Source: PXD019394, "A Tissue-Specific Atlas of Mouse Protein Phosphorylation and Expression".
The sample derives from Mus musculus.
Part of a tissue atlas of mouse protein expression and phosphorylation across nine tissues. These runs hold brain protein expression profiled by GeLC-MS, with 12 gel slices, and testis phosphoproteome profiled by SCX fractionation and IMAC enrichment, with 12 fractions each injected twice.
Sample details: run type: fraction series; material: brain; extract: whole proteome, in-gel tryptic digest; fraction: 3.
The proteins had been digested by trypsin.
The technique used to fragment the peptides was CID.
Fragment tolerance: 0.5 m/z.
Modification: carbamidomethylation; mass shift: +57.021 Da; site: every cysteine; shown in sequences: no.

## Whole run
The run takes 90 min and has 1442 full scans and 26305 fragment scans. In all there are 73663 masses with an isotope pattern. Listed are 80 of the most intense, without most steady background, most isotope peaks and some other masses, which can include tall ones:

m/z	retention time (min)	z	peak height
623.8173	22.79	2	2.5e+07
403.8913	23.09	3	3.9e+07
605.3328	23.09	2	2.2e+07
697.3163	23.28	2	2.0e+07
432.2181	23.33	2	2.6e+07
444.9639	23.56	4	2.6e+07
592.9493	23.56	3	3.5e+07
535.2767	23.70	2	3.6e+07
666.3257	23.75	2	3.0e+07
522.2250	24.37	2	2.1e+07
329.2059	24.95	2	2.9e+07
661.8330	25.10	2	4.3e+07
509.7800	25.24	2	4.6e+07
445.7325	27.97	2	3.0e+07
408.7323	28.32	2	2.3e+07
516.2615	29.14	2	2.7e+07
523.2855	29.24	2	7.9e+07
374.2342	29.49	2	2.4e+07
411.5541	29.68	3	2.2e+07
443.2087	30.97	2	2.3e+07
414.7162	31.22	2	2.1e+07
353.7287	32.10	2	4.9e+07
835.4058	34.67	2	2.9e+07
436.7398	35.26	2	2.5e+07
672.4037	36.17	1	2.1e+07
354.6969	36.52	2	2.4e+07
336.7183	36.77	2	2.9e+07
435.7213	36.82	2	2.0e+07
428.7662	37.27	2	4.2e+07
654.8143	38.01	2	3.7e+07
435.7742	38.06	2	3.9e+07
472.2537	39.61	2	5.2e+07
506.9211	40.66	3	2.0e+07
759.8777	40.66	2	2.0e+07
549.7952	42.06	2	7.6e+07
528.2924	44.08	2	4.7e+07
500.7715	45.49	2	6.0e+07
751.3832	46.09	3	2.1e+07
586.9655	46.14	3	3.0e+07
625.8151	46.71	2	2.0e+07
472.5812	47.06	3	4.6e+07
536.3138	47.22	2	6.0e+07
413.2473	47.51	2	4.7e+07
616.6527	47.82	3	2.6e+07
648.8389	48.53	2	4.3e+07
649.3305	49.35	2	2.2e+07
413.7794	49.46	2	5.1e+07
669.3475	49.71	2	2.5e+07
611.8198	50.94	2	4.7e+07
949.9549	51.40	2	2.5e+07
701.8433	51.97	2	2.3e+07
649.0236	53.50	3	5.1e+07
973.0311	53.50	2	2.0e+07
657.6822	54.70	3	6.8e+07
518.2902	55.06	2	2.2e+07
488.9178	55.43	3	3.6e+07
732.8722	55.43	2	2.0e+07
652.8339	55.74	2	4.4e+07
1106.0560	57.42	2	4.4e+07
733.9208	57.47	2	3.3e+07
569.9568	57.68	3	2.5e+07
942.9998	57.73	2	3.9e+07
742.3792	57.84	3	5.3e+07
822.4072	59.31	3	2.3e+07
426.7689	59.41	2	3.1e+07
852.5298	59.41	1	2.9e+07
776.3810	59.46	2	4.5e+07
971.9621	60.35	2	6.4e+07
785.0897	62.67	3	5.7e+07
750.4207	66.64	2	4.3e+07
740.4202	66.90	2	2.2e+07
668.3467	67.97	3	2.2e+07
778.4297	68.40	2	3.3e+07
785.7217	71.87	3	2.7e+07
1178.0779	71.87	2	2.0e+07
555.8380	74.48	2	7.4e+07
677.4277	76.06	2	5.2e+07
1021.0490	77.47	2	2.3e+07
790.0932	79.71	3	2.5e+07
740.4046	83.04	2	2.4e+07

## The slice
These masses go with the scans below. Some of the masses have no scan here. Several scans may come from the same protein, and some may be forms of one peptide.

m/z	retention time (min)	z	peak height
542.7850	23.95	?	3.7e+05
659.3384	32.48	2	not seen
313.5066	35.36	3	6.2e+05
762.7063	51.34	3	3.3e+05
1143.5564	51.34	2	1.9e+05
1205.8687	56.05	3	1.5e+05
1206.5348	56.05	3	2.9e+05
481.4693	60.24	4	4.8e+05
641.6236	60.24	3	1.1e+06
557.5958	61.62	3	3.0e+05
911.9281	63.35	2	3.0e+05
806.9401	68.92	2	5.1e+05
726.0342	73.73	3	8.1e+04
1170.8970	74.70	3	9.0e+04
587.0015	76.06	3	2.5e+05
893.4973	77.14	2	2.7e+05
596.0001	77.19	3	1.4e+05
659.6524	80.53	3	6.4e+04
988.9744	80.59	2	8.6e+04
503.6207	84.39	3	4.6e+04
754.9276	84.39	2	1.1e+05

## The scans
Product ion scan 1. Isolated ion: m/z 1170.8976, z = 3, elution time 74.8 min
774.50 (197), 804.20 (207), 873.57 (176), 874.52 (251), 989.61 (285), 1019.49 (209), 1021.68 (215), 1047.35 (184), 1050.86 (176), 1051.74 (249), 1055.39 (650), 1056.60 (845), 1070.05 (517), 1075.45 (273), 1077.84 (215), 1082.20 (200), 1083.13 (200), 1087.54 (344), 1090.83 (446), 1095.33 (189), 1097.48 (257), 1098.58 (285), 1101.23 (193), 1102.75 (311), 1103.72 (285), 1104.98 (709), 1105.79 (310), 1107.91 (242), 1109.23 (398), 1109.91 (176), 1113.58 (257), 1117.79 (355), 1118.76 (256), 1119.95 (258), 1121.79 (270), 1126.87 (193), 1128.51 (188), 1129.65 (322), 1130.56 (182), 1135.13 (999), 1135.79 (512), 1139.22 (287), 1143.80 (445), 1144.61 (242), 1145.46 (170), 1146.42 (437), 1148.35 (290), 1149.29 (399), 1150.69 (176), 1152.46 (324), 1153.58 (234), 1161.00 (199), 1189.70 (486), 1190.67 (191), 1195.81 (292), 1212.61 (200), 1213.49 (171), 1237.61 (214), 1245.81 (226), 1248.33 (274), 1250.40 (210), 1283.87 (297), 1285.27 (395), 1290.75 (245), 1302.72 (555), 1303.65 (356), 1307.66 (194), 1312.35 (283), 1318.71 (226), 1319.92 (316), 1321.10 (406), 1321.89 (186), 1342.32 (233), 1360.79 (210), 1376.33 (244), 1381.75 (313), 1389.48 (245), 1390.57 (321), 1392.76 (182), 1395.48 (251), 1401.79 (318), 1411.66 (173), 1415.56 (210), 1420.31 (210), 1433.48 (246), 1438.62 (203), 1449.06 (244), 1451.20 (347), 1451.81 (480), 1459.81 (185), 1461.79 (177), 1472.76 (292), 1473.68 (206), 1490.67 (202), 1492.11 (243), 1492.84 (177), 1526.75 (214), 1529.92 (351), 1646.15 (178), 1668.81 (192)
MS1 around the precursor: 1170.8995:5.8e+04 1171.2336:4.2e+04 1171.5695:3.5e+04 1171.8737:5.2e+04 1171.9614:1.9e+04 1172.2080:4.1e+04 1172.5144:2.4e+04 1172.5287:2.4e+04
Best candidate: LNDGFWHEVN[+0.9840]FVAQENHAVISIDDVEGAEVR (prob. 50%); else LNDGFWHEVNFVAQENHAVISIDDVEGAEVR selected as M+1 (prob. 30%); else another sequence or form (prob. 20%)
Either deamidation, or the instrument picked a heavier isotope.
Annotated peaks (top candidate):
* 874.52 = y8+
* 989.61 = y9+
* 1055.39 = b18++
* 1098.58 = b9+
* 1102.75 = y10+
* 1104.98 = b19++
* 1189.70 = y11+
* 1190.67 = y11+ 13C
* 1302.72 = y12+
* 1303.65 = y12+ 13C
* 1321.10 = y24++
* 1360.79 = b11+
* 1401.79 = y13+
* 1459.81 = b12+
* 1472.76 = y14+
* 1473.68 = y14+ 13C
* 1490.67 = b26++
* 1668.81 = b30++

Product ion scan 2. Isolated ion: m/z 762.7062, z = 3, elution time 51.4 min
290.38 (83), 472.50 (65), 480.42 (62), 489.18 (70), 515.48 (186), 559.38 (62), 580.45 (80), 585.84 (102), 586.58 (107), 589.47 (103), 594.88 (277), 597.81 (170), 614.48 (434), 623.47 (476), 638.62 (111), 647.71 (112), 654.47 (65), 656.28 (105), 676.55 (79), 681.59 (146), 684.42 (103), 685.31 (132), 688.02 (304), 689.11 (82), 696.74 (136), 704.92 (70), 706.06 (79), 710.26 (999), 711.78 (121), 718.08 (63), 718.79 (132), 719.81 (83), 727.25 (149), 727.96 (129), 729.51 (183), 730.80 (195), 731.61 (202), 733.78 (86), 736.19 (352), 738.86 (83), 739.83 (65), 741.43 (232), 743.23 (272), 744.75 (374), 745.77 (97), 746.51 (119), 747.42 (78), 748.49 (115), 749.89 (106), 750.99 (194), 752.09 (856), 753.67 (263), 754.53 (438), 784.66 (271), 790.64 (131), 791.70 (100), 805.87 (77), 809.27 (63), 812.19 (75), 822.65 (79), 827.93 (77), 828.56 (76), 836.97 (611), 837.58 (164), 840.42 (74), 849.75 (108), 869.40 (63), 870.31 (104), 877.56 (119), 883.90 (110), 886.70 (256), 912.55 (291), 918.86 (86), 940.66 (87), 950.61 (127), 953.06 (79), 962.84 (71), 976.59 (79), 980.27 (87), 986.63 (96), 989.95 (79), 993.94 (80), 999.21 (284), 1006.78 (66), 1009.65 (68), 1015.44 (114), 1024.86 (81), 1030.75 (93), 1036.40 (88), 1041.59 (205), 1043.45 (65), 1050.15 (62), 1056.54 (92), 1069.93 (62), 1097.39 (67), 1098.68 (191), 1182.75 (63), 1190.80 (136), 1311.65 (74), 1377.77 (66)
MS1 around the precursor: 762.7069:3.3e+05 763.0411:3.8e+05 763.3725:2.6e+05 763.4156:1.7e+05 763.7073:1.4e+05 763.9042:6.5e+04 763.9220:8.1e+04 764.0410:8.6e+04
Best candidate: ILCQVGLQEGPDGENSSLVDR (prob. 99%)
Annotated peaks:
* 290.38 = y2+
* 515.48 = b4+
* 589.47 = y5+
* 594.88 = y11++
* 614.48 = b5+
* 623.47 = y12++
* 654.47 = b6-NH3+
* 656.28 = b12++
* 676.55 = y6+
* 684.42 = b13++
* 688.02 = y13++
* 752.09 = y14++
* 784.66 = b7+
* 790.64 = y7+
* 836.97 = y16++
* 849.75 = b16++
* 886.70 = y17++
* 912.55 = b8+
* 940.66 = b18-H2O++
* 950.61 = y18++
* 976.59 = y9+
* 999.21 = b19++
* 1030.75 = y19++
* 1041.59 = b9+
* 1056.54 = b20++
* 1098.68 = b10+

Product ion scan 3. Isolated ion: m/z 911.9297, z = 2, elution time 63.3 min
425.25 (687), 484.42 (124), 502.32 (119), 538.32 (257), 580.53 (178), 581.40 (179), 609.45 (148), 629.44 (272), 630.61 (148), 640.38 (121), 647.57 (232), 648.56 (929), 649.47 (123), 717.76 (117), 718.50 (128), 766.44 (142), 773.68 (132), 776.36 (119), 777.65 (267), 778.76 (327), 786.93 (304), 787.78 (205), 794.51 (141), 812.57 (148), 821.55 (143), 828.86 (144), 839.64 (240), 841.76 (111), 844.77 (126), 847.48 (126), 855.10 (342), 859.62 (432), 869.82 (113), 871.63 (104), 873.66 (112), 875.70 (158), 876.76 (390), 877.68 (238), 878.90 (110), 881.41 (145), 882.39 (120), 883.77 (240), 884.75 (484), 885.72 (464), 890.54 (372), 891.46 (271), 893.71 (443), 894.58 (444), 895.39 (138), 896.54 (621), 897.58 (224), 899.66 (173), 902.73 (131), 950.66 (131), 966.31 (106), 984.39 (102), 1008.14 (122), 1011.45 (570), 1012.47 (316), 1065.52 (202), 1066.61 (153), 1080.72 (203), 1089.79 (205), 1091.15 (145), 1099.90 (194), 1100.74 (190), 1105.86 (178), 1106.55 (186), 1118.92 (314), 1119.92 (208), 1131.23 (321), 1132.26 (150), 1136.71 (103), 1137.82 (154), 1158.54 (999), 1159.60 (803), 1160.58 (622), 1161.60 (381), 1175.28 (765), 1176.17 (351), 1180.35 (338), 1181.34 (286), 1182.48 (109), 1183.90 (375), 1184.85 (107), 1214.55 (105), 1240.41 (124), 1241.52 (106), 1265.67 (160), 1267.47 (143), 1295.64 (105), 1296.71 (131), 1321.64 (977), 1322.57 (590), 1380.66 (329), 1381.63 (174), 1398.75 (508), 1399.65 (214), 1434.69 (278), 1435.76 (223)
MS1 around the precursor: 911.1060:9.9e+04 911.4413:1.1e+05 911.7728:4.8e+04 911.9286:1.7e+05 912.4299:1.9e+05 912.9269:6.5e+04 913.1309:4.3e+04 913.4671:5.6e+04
Best candidate: TSSILYFDGDDAISYR (prob. 99%)
Annotated peaks:
* 425.25 = y3+
* 502.32 = b5+
* 538.32 = y4+
* 609.45 = y5+
* 794.51 = b7-H2O+
* 812.57 = b7+
* 896.54 = y8+
* 897.58 = y8+ 13C
* 1011.45 = y9+
* 1012.47 = y9+ 13C
* 1158.54 = y10+
* 1159.60 = y10+ 13C
* 1214.55 = b11+
* 1321.64 = y11+
* 1322.57 = y11+ 13C
* 1380.66 = b13-H2O+
* 1381.63 = b13-H2O+ 13C
* 1398.75 = b13+
* 1399.65 = b13+ 13C
* 1434.69 = y12+
* 1435.76 = y12+ 13C

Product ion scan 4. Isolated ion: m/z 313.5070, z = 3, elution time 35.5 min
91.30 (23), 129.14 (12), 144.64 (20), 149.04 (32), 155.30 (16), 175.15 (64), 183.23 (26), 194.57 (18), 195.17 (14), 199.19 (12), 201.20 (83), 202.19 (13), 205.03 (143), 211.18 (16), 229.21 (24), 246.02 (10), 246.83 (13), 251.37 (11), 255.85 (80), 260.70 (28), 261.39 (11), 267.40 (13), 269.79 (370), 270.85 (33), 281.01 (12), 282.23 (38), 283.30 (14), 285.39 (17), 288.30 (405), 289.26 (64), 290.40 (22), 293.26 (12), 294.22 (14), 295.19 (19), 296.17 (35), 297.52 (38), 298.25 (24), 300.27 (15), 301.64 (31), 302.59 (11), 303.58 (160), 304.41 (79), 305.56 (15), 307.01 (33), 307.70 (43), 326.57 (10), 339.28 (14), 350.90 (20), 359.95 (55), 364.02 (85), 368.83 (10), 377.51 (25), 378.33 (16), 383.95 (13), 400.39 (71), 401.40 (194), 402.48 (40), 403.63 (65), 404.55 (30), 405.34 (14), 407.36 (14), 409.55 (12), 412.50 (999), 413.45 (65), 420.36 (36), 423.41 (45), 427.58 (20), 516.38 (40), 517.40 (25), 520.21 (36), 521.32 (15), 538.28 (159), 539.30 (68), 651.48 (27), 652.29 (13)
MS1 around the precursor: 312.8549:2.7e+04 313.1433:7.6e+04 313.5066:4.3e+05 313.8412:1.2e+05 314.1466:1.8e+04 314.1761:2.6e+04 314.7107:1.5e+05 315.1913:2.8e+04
Best candidate: DERHLLR (prob. 55%); else EAAEIHLR (prob. 5%); else another sequence or form (prob. 40%)
Another sequence also explains some of the peaks.
Annotated peaks (top candidate):
* 175.15 = y1+
* 201.20 = b3++ or y3++
* 269.79 = b4++ or y4++
* 288.30 = y2+
* 401.40 = y3+
* 402.48 = y3+ 13C
* 412.50 = y6++
* 538.28 = b4+
* 539.30 = b4+ 13C
* 651.48 = b5+
* 652.29 = b5+ 13C

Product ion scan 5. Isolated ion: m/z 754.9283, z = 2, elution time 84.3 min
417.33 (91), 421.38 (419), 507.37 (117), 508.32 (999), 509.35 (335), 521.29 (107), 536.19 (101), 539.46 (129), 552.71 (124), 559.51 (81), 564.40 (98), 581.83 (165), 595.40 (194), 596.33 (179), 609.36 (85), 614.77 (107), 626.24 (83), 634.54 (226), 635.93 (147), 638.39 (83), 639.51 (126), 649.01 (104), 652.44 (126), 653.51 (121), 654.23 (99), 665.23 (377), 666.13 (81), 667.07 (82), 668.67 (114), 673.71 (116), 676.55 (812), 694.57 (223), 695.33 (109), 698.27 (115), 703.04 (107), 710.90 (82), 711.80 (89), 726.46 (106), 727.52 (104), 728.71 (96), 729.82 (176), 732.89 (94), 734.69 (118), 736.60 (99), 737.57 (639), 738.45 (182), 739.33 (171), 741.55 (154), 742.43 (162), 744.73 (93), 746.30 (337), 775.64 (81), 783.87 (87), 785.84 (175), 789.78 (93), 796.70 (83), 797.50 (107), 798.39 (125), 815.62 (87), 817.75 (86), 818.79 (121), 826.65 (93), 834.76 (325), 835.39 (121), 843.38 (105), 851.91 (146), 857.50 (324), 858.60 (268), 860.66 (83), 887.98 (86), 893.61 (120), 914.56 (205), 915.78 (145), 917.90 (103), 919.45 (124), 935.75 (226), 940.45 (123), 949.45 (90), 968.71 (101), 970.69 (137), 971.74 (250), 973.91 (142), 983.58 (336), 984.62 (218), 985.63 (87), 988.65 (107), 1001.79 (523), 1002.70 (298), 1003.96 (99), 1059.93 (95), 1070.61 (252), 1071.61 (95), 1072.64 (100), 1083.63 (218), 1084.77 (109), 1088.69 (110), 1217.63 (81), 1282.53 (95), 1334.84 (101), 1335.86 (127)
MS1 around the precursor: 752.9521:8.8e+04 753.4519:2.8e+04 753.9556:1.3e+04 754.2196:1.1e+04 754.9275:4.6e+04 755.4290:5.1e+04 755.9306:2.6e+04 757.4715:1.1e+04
Best candidate: SAPAVLLYVSSFVR (prob. 99%)
Annotated peaks:
* 421.38 = y3+
* 508.32 = y4+
* 509.35 = y4+ 13C
* 521.29 = b6-H2O+
* 539.46 = b6+
* 595.40 = y5+
* 652.44 = b7+
* 694.57 = y6+
* 746.30 = parent-H2O++
* 797.50 = b8-H2O+
* 857.50 = y7+
* 914.56 = b9+
* 970.69 = y8+
* 983.58 = b10-H2O+
* 984.62 = b10-H2O+ 13C
* 1001.79 = b10+
* 1002.70 = b10+ 13C
* 1070.61 = b11-H2O+
* 1071.61 = b11-H2O+ 13C
* 1083.63 = y9+
* 1084.77 = y9+ 13C
* 1088.69 = b11+
* 1334.84 = b13+

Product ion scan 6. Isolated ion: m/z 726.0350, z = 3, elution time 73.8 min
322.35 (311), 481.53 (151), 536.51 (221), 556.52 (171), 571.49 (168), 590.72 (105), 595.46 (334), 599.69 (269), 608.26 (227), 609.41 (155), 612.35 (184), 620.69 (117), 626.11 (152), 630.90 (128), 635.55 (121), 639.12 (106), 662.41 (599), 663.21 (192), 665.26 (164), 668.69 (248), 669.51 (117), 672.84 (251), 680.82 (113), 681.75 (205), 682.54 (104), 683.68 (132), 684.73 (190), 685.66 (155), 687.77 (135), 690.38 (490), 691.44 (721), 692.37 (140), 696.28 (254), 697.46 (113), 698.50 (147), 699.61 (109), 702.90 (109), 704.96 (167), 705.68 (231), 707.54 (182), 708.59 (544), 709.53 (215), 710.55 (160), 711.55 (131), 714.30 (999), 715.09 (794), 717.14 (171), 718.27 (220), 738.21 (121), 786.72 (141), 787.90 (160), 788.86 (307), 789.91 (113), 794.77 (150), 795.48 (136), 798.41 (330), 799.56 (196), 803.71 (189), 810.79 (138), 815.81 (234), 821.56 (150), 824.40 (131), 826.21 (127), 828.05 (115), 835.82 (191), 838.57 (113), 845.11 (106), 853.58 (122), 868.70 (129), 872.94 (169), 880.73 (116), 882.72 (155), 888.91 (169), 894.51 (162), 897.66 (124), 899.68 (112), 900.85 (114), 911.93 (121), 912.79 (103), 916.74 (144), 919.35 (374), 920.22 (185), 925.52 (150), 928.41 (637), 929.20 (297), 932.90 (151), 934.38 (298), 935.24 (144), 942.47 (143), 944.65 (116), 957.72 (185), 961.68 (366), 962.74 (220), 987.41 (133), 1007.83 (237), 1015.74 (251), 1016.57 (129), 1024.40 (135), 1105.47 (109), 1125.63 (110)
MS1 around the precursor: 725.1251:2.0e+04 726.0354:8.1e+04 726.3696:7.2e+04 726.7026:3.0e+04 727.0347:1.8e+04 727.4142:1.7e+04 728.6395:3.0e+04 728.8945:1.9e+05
Best candidate: FFHLIQLGDGSYNLNFYK (prob. 99%)
Annotated peaks:
* 536.51 = b9++
* 798.41 = y6+
* 799.56 = y6+ 13C
* 872.94 = y15++
* 961.68 = y7+
* 962.74 = y7+ 13C
* 1105.47 = y9+

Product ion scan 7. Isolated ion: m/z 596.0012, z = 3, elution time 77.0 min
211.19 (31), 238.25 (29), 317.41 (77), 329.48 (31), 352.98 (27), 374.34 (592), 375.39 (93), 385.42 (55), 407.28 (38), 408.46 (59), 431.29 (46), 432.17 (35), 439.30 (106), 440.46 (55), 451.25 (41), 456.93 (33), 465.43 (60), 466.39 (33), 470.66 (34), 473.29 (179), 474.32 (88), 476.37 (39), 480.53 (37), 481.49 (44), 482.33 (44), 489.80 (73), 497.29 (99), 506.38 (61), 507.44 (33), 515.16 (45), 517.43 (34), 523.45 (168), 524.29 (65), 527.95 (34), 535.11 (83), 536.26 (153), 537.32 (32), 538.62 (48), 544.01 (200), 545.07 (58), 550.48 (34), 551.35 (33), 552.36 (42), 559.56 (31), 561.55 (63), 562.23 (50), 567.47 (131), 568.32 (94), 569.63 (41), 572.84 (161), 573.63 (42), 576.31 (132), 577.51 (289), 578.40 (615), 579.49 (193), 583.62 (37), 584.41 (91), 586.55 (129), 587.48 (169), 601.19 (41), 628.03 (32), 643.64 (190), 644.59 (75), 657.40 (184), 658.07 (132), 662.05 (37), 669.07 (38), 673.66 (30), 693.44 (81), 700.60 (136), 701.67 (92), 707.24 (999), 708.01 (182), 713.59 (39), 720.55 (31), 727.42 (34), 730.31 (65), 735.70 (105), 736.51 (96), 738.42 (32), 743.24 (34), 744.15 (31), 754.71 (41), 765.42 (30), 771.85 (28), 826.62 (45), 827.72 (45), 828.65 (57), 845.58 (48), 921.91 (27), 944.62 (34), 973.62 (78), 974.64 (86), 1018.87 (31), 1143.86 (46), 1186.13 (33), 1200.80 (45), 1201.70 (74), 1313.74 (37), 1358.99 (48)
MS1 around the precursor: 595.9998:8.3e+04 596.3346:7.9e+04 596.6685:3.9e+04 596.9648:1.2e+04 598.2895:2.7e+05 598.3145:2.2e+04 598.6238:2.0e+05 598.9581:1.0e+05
Best candidate: LNLENEIFIGGLVGAAR (prob. 99%)
Annotated peaks:
* 317.41 = y3+
* 374.34 = y4+
* 375.39 = y4+ 13C
* 473.29 = y5+
* 535.11 = b9-H2O++
* 544.01 = b9++
* 567.47 = b5-NH3+
* 584.41 = b5+
* 586.55 = y6+
* 643.64 = y7+
* 644.59 = y7+ 13C
* 657.40 = b12++
* 700.60 = y8+
* 707.24 = b13++
* 713.59 = b6+
* 735.70 = b14++
* 826.62 = b7+
* 973.62 = b8+
* 1143.86 = b10+
* 1200.80 = b11+

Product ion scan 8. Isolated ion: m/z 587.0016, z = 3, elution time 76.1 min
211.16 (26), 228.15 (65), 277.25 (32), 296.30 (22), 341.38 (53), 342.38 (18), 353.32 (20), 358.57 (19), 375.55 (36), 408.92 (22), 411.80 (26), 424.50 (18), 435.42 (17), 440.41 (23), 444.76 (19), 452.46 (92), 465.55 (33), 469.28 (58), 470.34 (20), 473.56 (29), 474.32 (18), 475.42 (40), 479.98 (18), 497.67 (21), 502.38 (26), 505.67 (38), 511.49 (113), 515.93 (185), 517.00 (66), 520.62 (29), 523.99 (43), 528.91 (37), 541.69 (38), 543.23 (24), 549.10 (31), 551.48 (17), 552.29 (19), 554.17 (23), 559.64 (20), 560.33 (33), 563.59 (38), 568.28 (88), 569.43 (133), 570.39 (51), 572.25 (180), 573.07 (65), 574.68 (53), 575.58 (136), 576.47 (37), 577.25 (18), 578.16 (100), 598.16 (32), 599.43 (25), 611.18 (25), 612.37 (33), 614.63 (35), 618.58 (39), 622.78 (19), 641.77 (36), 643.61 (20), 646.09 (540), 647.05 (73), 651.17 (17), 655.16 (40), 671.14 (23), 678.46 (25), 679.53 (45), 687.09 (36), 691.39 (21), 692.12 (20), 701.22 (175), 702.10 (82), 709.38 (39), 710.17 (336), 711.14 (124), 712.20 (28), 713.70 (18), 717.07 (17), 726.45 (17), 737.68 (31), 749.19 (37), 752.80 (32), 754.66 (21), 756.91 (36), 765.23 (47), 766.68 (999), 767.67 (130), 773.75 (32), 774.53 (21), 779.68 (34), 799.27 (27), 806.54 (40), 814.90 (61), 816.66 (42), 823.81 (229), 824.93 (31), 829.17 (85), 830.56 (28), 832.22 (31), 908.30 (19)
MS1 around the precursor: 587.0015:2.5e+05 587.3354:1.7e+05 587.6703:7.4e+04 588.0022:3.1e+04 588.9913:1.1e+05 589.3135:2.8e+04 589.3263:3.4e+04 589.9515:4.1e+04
Best candidate: LNLQFLTLHDYLLR (prob. 99%)
Annotated peaks:
* 228.15 = b2+
* 469.28 = b4+
* 470.34 = b4+ 13C
* 511.49 = y12+++
* 515.93 = y8++
* 572.25 = y9++
* 646.09 = y10++
* 710.17 = y11++
* 766.68 = y12++
* 823.81 = y13++
* 830.56 = b7+

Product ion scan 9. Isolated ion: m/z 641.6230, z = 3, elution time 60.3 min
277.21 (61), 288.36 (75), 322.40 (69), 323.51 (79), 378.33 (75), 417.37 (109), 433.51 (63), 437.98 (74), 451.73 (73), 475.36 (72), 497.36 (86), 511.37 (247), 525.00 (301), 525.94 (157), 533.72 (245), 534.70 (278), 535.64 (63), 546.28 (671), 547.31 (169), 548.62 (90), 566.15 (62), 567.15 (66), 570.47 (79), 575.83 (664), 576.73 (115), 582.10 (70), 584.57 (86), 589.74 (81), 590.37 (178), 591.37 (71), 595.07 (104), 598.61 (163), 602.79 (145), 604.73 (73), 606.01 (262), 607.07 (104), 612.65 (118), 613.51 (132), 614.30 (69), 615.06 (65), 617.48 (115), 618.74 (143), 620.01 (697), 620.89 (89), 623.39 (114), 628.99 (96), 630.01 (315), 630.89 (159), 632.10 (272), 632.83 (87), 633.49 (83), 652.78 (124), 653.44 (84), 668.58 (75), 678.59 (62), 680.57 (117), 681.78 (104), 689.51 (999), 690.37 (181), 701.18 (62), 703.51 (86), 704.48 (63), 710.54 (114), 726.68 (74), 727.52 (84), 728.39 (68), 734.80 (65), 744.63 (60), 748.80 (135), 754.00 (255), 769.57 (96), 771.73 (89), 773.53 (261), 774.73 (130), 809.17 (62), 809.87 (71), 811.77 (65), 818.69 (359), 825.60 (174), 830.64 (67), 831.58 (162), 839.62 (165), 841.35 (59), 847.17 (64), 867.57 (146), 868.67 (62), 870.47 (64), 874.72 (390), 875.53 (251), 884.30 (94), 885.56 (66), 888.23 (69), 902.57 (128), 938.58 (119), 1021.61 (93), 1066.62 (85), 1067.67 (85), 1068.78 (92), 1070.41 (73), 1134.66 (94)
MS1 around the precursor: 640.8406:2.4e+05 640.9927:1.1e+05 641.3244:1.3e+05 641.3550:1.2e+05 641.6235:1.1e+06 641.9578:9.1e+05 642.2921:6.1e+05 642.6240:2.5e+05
Best candidate: DHFM[+15.9949]DGFFHQVEEIR (prob. 98%)
Annotated peaks:
* 288.36 = y2+
* 417.37 = y3+
* 546.28 = y4+
* 575.83 = b9++
* 773.53 = y6+
* 774.73 = y6+ 13C
* 818.69 = b13++
* 874.72 = b14++

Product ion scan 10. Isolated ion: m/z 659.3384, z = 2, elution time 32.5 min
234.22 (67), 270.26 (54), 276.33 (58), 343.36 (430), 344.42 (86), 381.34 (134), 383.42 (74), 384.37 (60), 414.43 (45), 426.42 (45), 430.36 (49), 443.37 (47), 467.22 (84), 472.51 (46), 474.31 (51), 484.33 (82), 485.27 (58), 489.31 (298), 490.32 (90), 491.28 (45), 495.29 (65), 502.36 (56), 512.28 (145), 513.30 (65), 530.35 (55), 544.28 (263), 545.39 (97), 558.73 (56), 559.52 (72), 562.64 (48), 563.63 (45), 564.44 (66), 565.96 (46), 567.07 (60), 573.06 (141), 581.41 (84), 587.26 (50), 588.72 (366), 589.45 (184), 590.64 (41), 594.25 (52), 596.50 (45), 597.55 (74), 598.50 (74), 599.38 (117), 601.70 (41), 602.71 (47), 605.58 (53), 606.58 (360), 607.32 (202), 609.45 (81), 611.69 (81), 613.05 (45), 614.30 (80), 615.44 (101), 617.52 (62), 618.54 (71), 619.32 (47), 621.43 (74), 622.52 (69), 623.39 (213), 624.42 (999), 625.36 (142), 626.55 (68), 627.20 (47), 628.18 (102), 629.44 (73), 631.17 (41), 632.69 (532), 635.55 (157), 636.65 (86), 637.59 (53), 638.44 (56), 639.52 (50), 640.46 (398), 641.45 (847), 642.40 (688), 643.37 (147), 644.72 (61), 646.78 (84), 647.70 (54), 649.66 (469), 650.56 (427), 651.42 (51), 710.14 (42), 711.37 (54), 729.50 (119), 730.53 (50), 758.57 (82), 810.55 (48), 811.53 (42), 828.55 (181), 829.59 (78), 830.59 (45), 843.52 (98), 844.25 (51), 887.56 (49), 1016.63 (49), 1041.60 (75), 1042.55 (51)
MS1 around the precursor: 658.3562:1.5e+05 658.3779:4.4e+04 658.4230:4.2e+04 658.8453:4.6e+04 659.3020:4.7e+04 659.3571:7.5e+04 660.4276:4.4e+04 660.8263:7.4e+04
Best candidate: ATQEEVAVNVTR selected as M+1 (prob. 90%)
Annotated peaks:
* 276.33 = y2+
* 430.36 = b4+
* 489.31 = y4+
* 490.32 = y4+ 13C
* 573.06 = y10++
* 588.72 = y5+
* 623.39 = y11++
* 640.46 = b6-H2O+
* 649.66 = parent-H2O++
* 711.37 = b7-H2O+
* 729.50 = b7+
* 730.53 = b7+ 13C
* 758.57 = y7+
* 810.55 = b8-H2O+
* 828.55 = b8+
* 829.59 = b8+ 13C
* 887.56 = y8+
* 1016.63 = y9+
* 1041.60 = b10+
* 1042.55 = b10+ 13C

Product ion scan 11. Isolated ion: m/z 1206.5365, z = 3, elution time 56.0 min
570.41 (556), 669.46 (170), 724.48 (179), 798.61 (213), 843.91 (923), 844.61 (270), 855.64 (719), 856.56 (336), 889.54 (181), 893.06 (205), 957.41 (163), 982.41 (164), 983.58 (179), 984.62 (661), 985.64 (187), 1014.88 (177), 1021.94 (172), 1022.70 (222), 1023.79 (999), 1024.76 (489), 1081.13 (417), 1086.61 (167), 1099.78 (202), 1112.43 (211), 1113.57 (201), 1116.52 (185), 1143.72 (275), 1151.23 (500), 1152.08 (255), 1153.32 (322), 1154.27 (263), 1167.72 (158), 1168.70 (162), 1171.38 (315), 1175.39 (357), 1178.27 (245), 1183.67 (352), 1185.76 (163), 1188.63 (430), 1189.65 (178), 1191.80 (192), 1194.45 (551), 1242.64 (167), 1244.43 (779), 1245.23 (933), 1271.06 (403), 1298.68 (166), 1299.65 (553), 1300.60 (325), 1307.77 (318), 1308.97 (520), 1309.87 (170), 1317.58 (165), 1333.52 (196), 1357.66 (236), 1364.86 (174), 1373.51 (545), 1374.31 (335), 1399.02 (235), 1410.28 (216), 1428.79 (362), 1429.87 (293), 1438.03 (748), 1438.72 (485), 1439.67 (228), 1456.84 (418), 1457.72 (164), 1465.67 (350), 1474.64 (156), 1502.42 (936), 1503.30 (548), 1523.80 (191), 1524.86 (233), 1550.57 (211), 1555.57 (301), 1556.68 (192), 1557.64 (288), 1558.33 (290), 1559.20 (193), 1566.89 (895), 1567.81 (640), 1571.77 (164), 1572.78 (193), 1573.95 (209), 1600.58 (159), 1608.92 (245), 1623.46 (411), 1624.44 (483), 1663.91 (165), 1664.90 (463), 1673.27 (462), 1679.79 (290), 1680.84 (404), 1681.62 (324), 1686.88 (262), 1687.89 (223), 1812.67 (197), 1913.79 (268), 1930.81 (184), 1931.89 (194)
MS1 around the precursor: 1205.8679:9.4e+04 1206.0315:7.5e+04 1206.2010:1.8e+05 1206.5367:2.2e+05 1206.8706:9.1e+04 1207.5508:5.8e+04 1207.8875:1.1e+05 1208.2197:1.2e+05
Best candidate: QELLEEEEEGEEEEEVKEEGEEGEEVGLQPR selected as M+2 (prob. 95%)
Annotated peaks:
* 570.41 = y5+
* 669.46 = y6+
* 724.48 = b6-H2O+
* 798.61 = y7+
* 893.06 = y16++
* 982.41 = b8-H2O+
* 983.58 = b8-NH3+
* 984.62 = y9+
* 985.64 = y9+ 13C
* 1021.94 = y18++
* 1086.61 = y19++
* 1112.43 = b9-NH3+
* 1151.23 = y20++
* 1242.64 = y11+
* 1244.43 = y22++
* 1298.68 = b11-NH3+
* 1299.65 = y12+
* 1300.60 = y12+ 13C
* 1308.97 = y23++
* 1373.51 = y24++
* 1428.79 = y13+
* 1429.87 = y13+ 13C
* 1438.03 = y25++
* 1502.42 = y26++
* 1523.80 = b26++
* 1557.64 = y14+
* 1566.89 = y27++
* 1608.92 = b28++
* 1623.46 = y28++
* 1663.91 = b29-H2O++
* 1679.79 = y29++
* 1913.79 = y17+ or b16-NH3+
* 1930.81 = b16+
* 1931.89 = b16+ 13C

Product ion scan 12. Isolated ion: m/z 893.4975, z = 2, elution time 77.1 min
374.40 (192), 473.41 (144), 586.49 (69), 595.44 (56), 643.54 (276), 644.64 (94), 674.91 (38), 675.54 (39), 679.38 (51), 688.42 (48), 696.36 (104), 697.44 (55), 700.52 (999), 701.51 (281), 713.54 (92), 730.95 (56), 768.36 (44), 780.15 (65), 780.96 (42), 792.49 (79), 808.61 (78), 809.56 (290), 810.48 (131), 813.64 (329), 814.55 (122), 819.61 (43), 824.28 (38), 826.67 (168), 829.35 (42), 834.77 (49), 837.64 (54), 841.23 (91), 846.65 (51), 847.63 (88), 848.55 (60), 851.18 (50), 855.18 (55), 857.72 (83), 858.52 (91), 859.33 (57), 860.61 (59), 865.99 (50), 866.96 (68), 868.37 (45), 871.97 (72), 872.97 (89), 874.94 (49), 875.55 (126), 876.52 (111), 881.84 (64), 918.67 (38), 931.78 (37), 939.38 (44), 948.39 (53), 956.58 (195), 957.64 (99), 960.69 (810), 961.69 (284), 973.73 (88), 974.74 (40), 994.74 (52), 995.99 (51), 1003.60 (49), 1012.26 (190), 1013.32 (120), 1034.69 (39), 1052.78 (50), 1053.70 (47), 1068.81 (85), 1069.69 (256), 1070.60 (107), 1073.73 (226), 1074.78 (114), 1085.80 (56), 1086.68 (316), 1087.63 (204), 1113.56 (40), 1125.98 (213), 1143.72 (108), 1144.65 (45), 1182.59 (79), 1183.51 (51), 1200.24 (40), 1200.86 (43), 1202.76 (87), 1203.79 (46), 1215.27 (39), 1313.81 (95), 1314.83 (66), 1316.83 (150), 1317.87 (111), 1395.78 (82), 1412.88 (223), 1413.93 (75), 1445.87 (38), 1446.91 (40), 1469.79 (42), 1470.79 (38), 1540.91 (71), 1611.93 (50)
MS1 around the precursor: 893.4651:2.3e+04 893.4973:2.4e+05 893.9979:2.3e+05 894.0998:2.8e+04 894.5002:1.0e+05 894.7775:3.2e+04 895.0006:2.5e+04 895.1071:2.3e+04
Same neutral mass as scan 7, in a different charge state and at about the same time. The peaks in common include scan 7's b8+, b10+, b11+, y4+, y5+, y6+, y7+ and y8+.
Best candidate: LNLENEIFIGGLVGAAR (prob. 99%)
Annotated peaks:
* 374.40 = y4+
* 473.41 = y5+
* 586.49 = y6+
* 643.54 = y7+
* 644.64 = y7+ 13C
* 696.36 = b6-NH3+
* 697.44 = b6-NH3+ 13C
* 700.52 = y8+
* 701.51 = y8+ 13C
* 713.54 = b6+
* 780.15 = y15++
* 808.61 = b7-H2O+
* 809.56 = b7-NH3+
* 810.48 = b7-NH3+ 13C
* 813.64 = y9+
* 814.55 = y9+ 13C
* 826.67 = b7+
* 956.58 = b8-NH3+
* 957.64 = b8-NH3+ 13C
* 960.69 = y10+
* 961.69 = y10+ 13C
* 973.73 = b8+
* 974.74 = b8+ 13C
* 1069.69 = b9-NH3+
* 1070.60 = b9-NH3+ 13C
* 1073.73 = y11+
* 1074.78 = y11+ 13C
* 1086.68 = b9+
* 1087.63 = b9+ 13C
* 1143.72 = b10+
* 1144.65 = b10+ 13C
* 1200.86 = b11+
* 1202.76 = y12+
* 1203.79 = y12+ 13C
* 1313.81 = b12+
* 1314.83 = b12+ 13C
* 1316.83 = y13+
* 1317.87 = y13+ 13C
* 1395.78 = b13-NH3+
* 1412.88 = b13+
* 1413.93 = b13+ 13C
* 1445.87 = y14+
* 1446.91 = y14+ 13C
* 1469.79 = b14+
* 1470.79 = b14+ 13C
* 1611.93 = b16+

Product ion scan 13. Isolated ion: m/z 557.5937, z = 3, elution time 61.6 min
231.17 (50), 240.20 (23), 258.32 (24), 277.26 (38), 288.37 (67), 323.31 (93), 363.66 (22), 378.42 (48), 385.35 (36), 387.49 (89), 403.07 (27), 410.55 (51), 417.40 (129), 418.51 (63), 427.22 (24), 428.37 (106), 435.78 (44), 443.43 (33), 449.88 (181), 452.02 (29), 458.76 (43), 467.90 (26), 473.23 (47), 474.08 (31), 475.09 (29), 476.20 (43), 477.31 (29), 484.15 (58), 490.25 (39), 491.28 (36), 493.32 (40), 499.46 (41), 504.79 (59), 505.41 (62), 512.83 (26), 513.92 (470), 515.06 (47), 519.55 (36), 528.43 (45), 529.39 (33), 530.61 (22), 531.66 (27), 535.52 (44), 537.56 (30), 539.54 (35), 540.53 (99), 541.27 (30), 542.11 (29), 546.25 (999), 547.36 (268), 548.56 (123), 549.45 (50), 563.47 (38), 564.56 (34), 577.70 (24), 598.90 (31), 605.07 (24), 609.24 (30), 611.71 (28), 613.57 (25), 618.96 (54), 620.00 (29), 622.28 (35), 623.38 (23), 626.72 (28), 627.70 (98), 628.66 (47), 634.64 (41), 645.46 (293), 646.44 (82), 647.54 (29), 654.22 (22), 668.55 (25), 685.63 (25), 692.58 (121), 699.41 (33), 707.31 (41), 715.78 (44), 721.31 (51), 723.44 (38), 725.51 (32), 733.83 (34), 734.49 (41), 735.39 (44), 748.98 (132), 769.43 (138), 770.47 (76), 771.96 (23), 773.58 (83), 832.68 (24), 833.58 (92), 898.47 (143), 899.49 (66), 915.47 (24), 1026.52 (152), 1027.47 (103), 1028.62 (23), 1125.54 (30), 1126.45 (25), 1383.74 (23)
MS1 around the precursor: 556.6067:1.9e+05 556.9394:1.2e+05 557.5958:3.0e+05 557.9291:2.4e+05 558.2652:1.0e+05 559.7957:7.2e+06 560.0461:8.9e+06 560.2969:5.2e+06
Relative to scan 9, the neutral mass is about 252.09 Da lighter. Recurring here: scan 9's y2+, y3+, y4+ and y6+. Shifted by that mass, divided by the ion's charge: that scan's b9++ to 449.88 (b7++ here), b13++ to 692.58 (b11++ here), b14++ to 748.98 (b12++ here).
Best candidate: FM[+15.9949]DGFFHQVEEIR (prob. 98%)
Annotated peaks:
* 288.37 = y2+
* 323.31 = y5++
* 387.49 = y6++
* 417.40 = y3+
* 449.88 = b7++
* 513.92 = b8++
* 528.43 = y4-H2O+
* 546.25 = y4+
* 547.36 = y4+ 13C
* 627.70 = b10++
* 645.46 = y5+
* 646.44 = y5+ 13C
* 692.58 = b11++
* 748.98 = b12++
* 773.58 = y6+
* 898.47 = b7+
* 899.49 = b7+ 13C
* 1026.52 = b8+
* 1027.47 = b8+ 13C
* 1125.54 = b9+
* 1126.45 = b9+ 13C
* 1383.74 = b11+

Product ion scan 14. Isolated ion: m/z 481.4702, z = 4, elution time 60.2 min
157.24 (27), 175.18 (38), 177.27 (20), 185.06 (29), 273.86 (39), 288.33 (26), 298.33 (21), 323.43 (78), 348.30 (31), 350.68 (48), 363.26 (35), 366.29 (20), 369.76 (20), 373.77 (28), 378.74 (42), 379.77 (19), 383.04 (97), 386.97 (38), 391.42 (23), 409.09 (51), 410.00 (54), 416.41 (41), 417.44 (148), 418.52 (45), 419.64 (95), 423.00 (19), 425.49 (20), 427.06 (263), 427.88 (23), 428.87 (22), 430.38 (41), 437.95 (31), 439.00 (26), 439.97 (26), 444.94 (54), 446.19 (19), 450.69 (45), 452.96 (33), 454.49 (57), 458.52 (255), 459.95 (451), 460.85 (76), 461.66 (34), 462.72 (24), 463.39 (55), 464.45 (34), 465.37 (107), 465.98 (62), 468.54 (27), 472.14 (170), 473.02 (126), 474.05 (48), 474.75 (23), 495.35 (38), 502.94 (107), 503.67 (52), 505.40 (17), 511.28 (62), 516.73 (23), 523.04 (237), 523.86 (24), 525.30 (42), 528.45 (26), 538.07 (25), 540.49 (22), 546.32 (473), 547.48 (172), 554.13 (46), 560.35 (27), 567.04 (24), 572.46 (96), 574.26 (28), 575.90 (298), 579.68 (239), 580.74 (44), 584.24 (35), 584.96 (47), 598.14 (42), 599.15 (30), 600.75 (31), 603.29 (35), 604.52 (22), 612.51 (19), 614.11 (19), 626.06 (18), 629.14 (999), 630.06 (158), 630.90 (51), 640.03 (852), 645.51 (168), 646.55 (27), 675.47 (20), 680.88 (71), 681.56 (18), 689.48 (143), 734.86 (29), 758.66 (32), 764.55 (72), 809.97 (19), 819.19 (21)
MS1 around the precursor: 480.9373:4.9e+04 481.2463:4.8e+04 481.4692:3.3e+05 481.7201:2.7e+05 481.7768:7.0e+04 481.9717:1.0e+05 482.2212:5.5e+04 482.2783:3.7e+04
The same neutral mass as scan 9, at another charge and at about the same time. The peaks in common include that scan's b9++, y2+, y3+ and y4+.
Best candidate: DHFM[+15.9949]DGFFHQVEEIR (prob. 95%)
Annotated peaks:
* 175.18 = y1+
* 288.33 = y2+
* 417.44 = y3+
* 418.52 = y3+ 13C
* 427.06 = b10+++
* 459.95 = y11+++
* 546.32 = y4+
* 575.90 = b9++
* 640.03 = b10++
* 645.51 = y5+
* 646.55 = y5+ 13C

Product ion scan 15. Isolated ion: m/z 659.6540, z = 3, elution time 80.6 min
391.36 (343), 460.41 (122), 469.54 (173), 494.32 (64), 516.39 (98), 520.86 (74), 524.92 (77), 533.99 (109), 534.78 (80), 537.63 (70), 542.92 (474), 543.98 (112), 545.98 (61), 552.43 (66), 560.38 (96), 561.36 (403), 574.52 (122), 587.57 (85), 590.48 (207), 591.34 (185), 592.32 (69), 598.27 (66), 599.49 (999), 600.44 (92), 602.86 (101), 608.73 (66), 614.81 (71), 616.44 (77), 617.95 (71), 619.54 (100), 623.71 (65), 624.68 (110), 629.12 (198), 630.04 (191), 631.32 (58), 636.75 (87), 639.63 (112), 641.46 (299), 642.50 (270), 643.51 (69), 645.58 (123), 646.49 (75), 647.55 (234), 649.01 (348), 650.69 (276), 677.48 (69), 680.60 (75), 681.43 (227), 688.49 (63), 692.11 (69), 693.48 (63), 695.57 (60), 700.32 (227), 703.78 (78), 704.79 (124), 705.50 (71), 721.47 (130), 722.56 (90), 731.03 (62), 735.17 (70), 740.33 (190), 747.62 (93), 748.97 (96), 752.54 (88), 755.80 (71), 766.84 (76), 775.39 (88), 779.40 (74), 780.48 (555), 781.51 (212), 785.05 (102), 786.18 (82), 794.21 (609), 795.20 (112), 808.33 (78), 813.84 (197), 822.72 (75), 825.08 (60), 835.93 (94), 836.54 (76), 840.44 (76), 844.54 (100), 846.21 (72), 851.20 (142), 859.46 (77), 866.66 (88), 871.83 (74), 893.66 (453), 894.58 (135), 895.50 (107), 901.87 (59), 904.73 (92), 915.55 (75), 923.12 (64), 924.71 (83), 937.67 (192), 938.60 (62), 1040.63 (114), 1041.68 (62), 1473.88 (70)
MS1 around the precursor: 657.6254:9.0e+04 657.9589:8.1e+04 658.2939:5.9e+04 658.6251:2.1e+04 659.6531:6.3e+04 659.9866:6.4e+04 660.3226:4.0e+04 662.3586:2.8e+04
Best candidate: LGYFAEVLFDTCGITDR (prob. 99%)
Annotated peaks:
* 391.36 = y3+
* 469.54 = y8++
* 520.86 = b9++
* 542.92 = y9++
* 552.43 = b5+
* 561.36 = y5+
* 599.49 = y10++
* 629.12 = b11++
* 649.01 = y11++
* 681.43 = b6+
* 721.47 = y6+
* 748.97 = y13++
* 752.54 = a7+
* 780.48 = b7+
* 781.51 = b7+ 13C
* 785.05 = b14-H2O++
* 794.21 = b14++
* 844.54 = b15++
* 893.66 = b8+
* 894.58 = b8+ 13C
* 937.67 = y8+
* 938.60 = y8+ 13C
* 1040.63 = b9+
* 1041.68 = b9+ 13C
* 1473.88 = b13+

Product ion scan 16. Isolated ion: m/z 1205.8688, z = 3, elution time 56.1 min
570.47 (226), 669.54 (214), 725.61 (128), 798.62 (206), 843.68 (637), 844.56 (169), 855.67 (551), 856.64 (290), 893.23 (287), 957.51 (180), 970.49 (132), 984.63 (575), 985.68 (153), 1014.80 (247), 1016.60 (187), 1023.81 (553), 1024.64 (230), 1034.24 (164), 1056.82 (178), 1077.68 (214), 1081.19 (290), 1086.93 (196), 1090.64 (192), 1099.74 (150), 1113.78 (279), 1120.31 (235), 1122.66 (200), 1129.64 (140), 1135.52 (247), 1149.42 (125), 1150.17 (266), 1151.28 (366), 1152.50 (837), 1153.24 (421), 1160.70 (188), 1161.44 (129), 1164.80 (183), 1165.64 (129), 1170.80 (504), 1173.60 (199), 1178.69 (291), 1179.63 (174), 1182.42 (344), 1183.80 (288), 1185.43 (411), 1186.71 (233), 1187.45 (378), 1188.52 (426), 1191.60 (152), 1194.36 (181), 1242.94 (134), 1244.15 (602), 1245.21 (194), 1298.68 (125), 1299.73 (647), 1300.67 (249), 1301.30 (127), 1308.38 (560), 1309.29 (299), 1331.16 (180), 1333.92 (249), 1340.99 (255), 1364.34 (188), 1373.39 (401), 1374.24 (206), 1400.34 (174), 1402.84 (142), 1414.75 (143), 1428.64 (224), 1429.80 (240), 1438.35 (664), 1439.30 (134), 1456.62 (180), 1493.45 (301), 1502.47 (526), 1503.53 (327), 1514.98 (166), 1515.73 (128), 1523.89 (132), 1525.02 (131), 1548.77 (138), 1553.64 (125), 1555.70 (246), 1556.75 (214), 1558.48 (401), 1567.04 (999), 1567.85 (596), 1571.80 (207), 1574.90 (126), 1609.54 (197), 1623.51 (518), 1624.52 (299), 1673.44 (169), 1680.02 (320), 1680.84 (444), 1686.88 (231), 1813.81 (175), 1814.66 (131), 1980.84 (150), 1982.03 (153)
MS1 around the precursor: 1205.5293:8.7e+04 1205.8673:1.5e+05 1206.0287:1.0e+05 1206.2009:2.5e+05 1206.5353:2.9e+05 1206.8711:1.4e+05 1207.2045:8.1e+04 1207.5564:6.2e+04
Best candidate: QELLEEEEEGEEEEEVKEEGEEGEEVGLQPR (prob. 99%)
Annotated peaks:
* 570.47 = y5+
* 669.54 = y6+
* 798.62 = y7+
* 843.68 = y15++
* 893.23 = y16++
* 957.51 = y17++
* 984.63 = y9+
* 985.68 = y9+ 13C
* 1086.93 = y19++
* 1129.64 = b9+
* 1150.17 = b19-H2O++
* 1151.28 = y20++
* 1178.69 = b20-H2O++
* 1186.71 = b10+
* 1187.45 = b20++
* 1244.15 = y22++
* 1299.73 = y12+
* 1300.67 = y12+ 13C
* 1308.38 = y23++
* 1373.39 = y24++
* 1428.64 = y13+
* 1429.80 = y13+ 13C
* 1502.47 = y26++
* 1523.89 = b26++
* 1555.70 = b13-H2O+
* 1556.75 = b13-H2O+ 13C
* 1567.04 = y27++
* 1623.51 = y28++
* 1680.02 = y29++

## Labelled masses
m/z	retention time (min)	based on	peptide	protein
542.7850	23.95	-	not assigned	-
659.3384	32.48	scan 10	ATQEEVAVNVTR selected as M+1	Dock9
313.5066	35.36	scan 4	DERHLLR (uncertain)	Aqr, if the peptide is right
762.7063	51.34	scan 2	ILCQVGLQEGPDGENSSLVDR	Ubr2
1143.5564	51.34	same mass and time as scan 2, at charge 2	ILCQVGLQEGPDGENSSLVDR	Ubr2
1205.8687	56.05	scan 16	QELLEEEEEGEEEEEVKEEGEEGEEVGLQPR	Cracd
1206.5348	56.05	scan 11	QELLEEEEEGEEEEEVKEEGEEGEEVGLQPR selected as M+2	Cracd
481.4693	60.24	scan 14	DHFM[+15.9949]DGFFHQVEEIR	Stx2
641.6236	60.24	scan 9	DHFM[+15.9949]DGFFHQVEEIR	Stx2
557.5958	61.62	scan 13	FM[+15.9949]DGFFHQVEEIR	Stx2
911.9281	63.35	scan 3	TSSILYFDGDDAISYR	Cntnap1
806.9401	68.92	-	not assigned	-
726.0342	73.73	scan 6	FFHLIQLGDGSYNLNFYK	Dock9
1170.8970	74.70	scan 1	LNDGFWHEVN[+0.9840]FVAQENHAVISIDDVEGAEVR (uncertain)	Cntnap1, if the peptide is right
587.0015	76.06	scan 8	LNLQFLTLHDYLLR	Aqr
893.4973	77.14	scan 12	LNLENEIFIGGLVGAAR	Cntnap1
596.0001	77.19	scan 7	LNLENEIFIGGLVGAAR	Cntnap1
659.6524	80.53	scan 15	LGYFAEVLFDTCGITDR	Cntnap1
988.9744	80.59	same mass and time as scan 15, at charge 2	LGYFAEVLFDTCGITDR	Cntnap1
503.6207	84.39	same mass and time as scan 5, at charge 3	SAPAVLLYVSSFVR	Cntnap1
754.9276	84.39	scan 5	SAPAVLLYVSSFVR	Cntnap1

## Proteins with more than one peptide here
- Scans 3, 5, 7, 12 and 15: 4 peptides of Contactin-associated protein 1 (Cntnap1, O54991). These scans cover residues 172-187, 296-312, 528-544 and 1093-1106 of its 1385 residues. Scan 1 may belong here too.
- Scans 6 and 10: 2 peptides of Dedicator of cytokinesis protein 9 (Dock9, Q8BIK4). These scans cover residues 212-229 and 891-902 of its 2055 residues.
- Scans 9, 13 and 14: 2 peptides of Syntaxin-2 (Stx2, Q00262). These scans cover residues 27-41 of its 289 residues.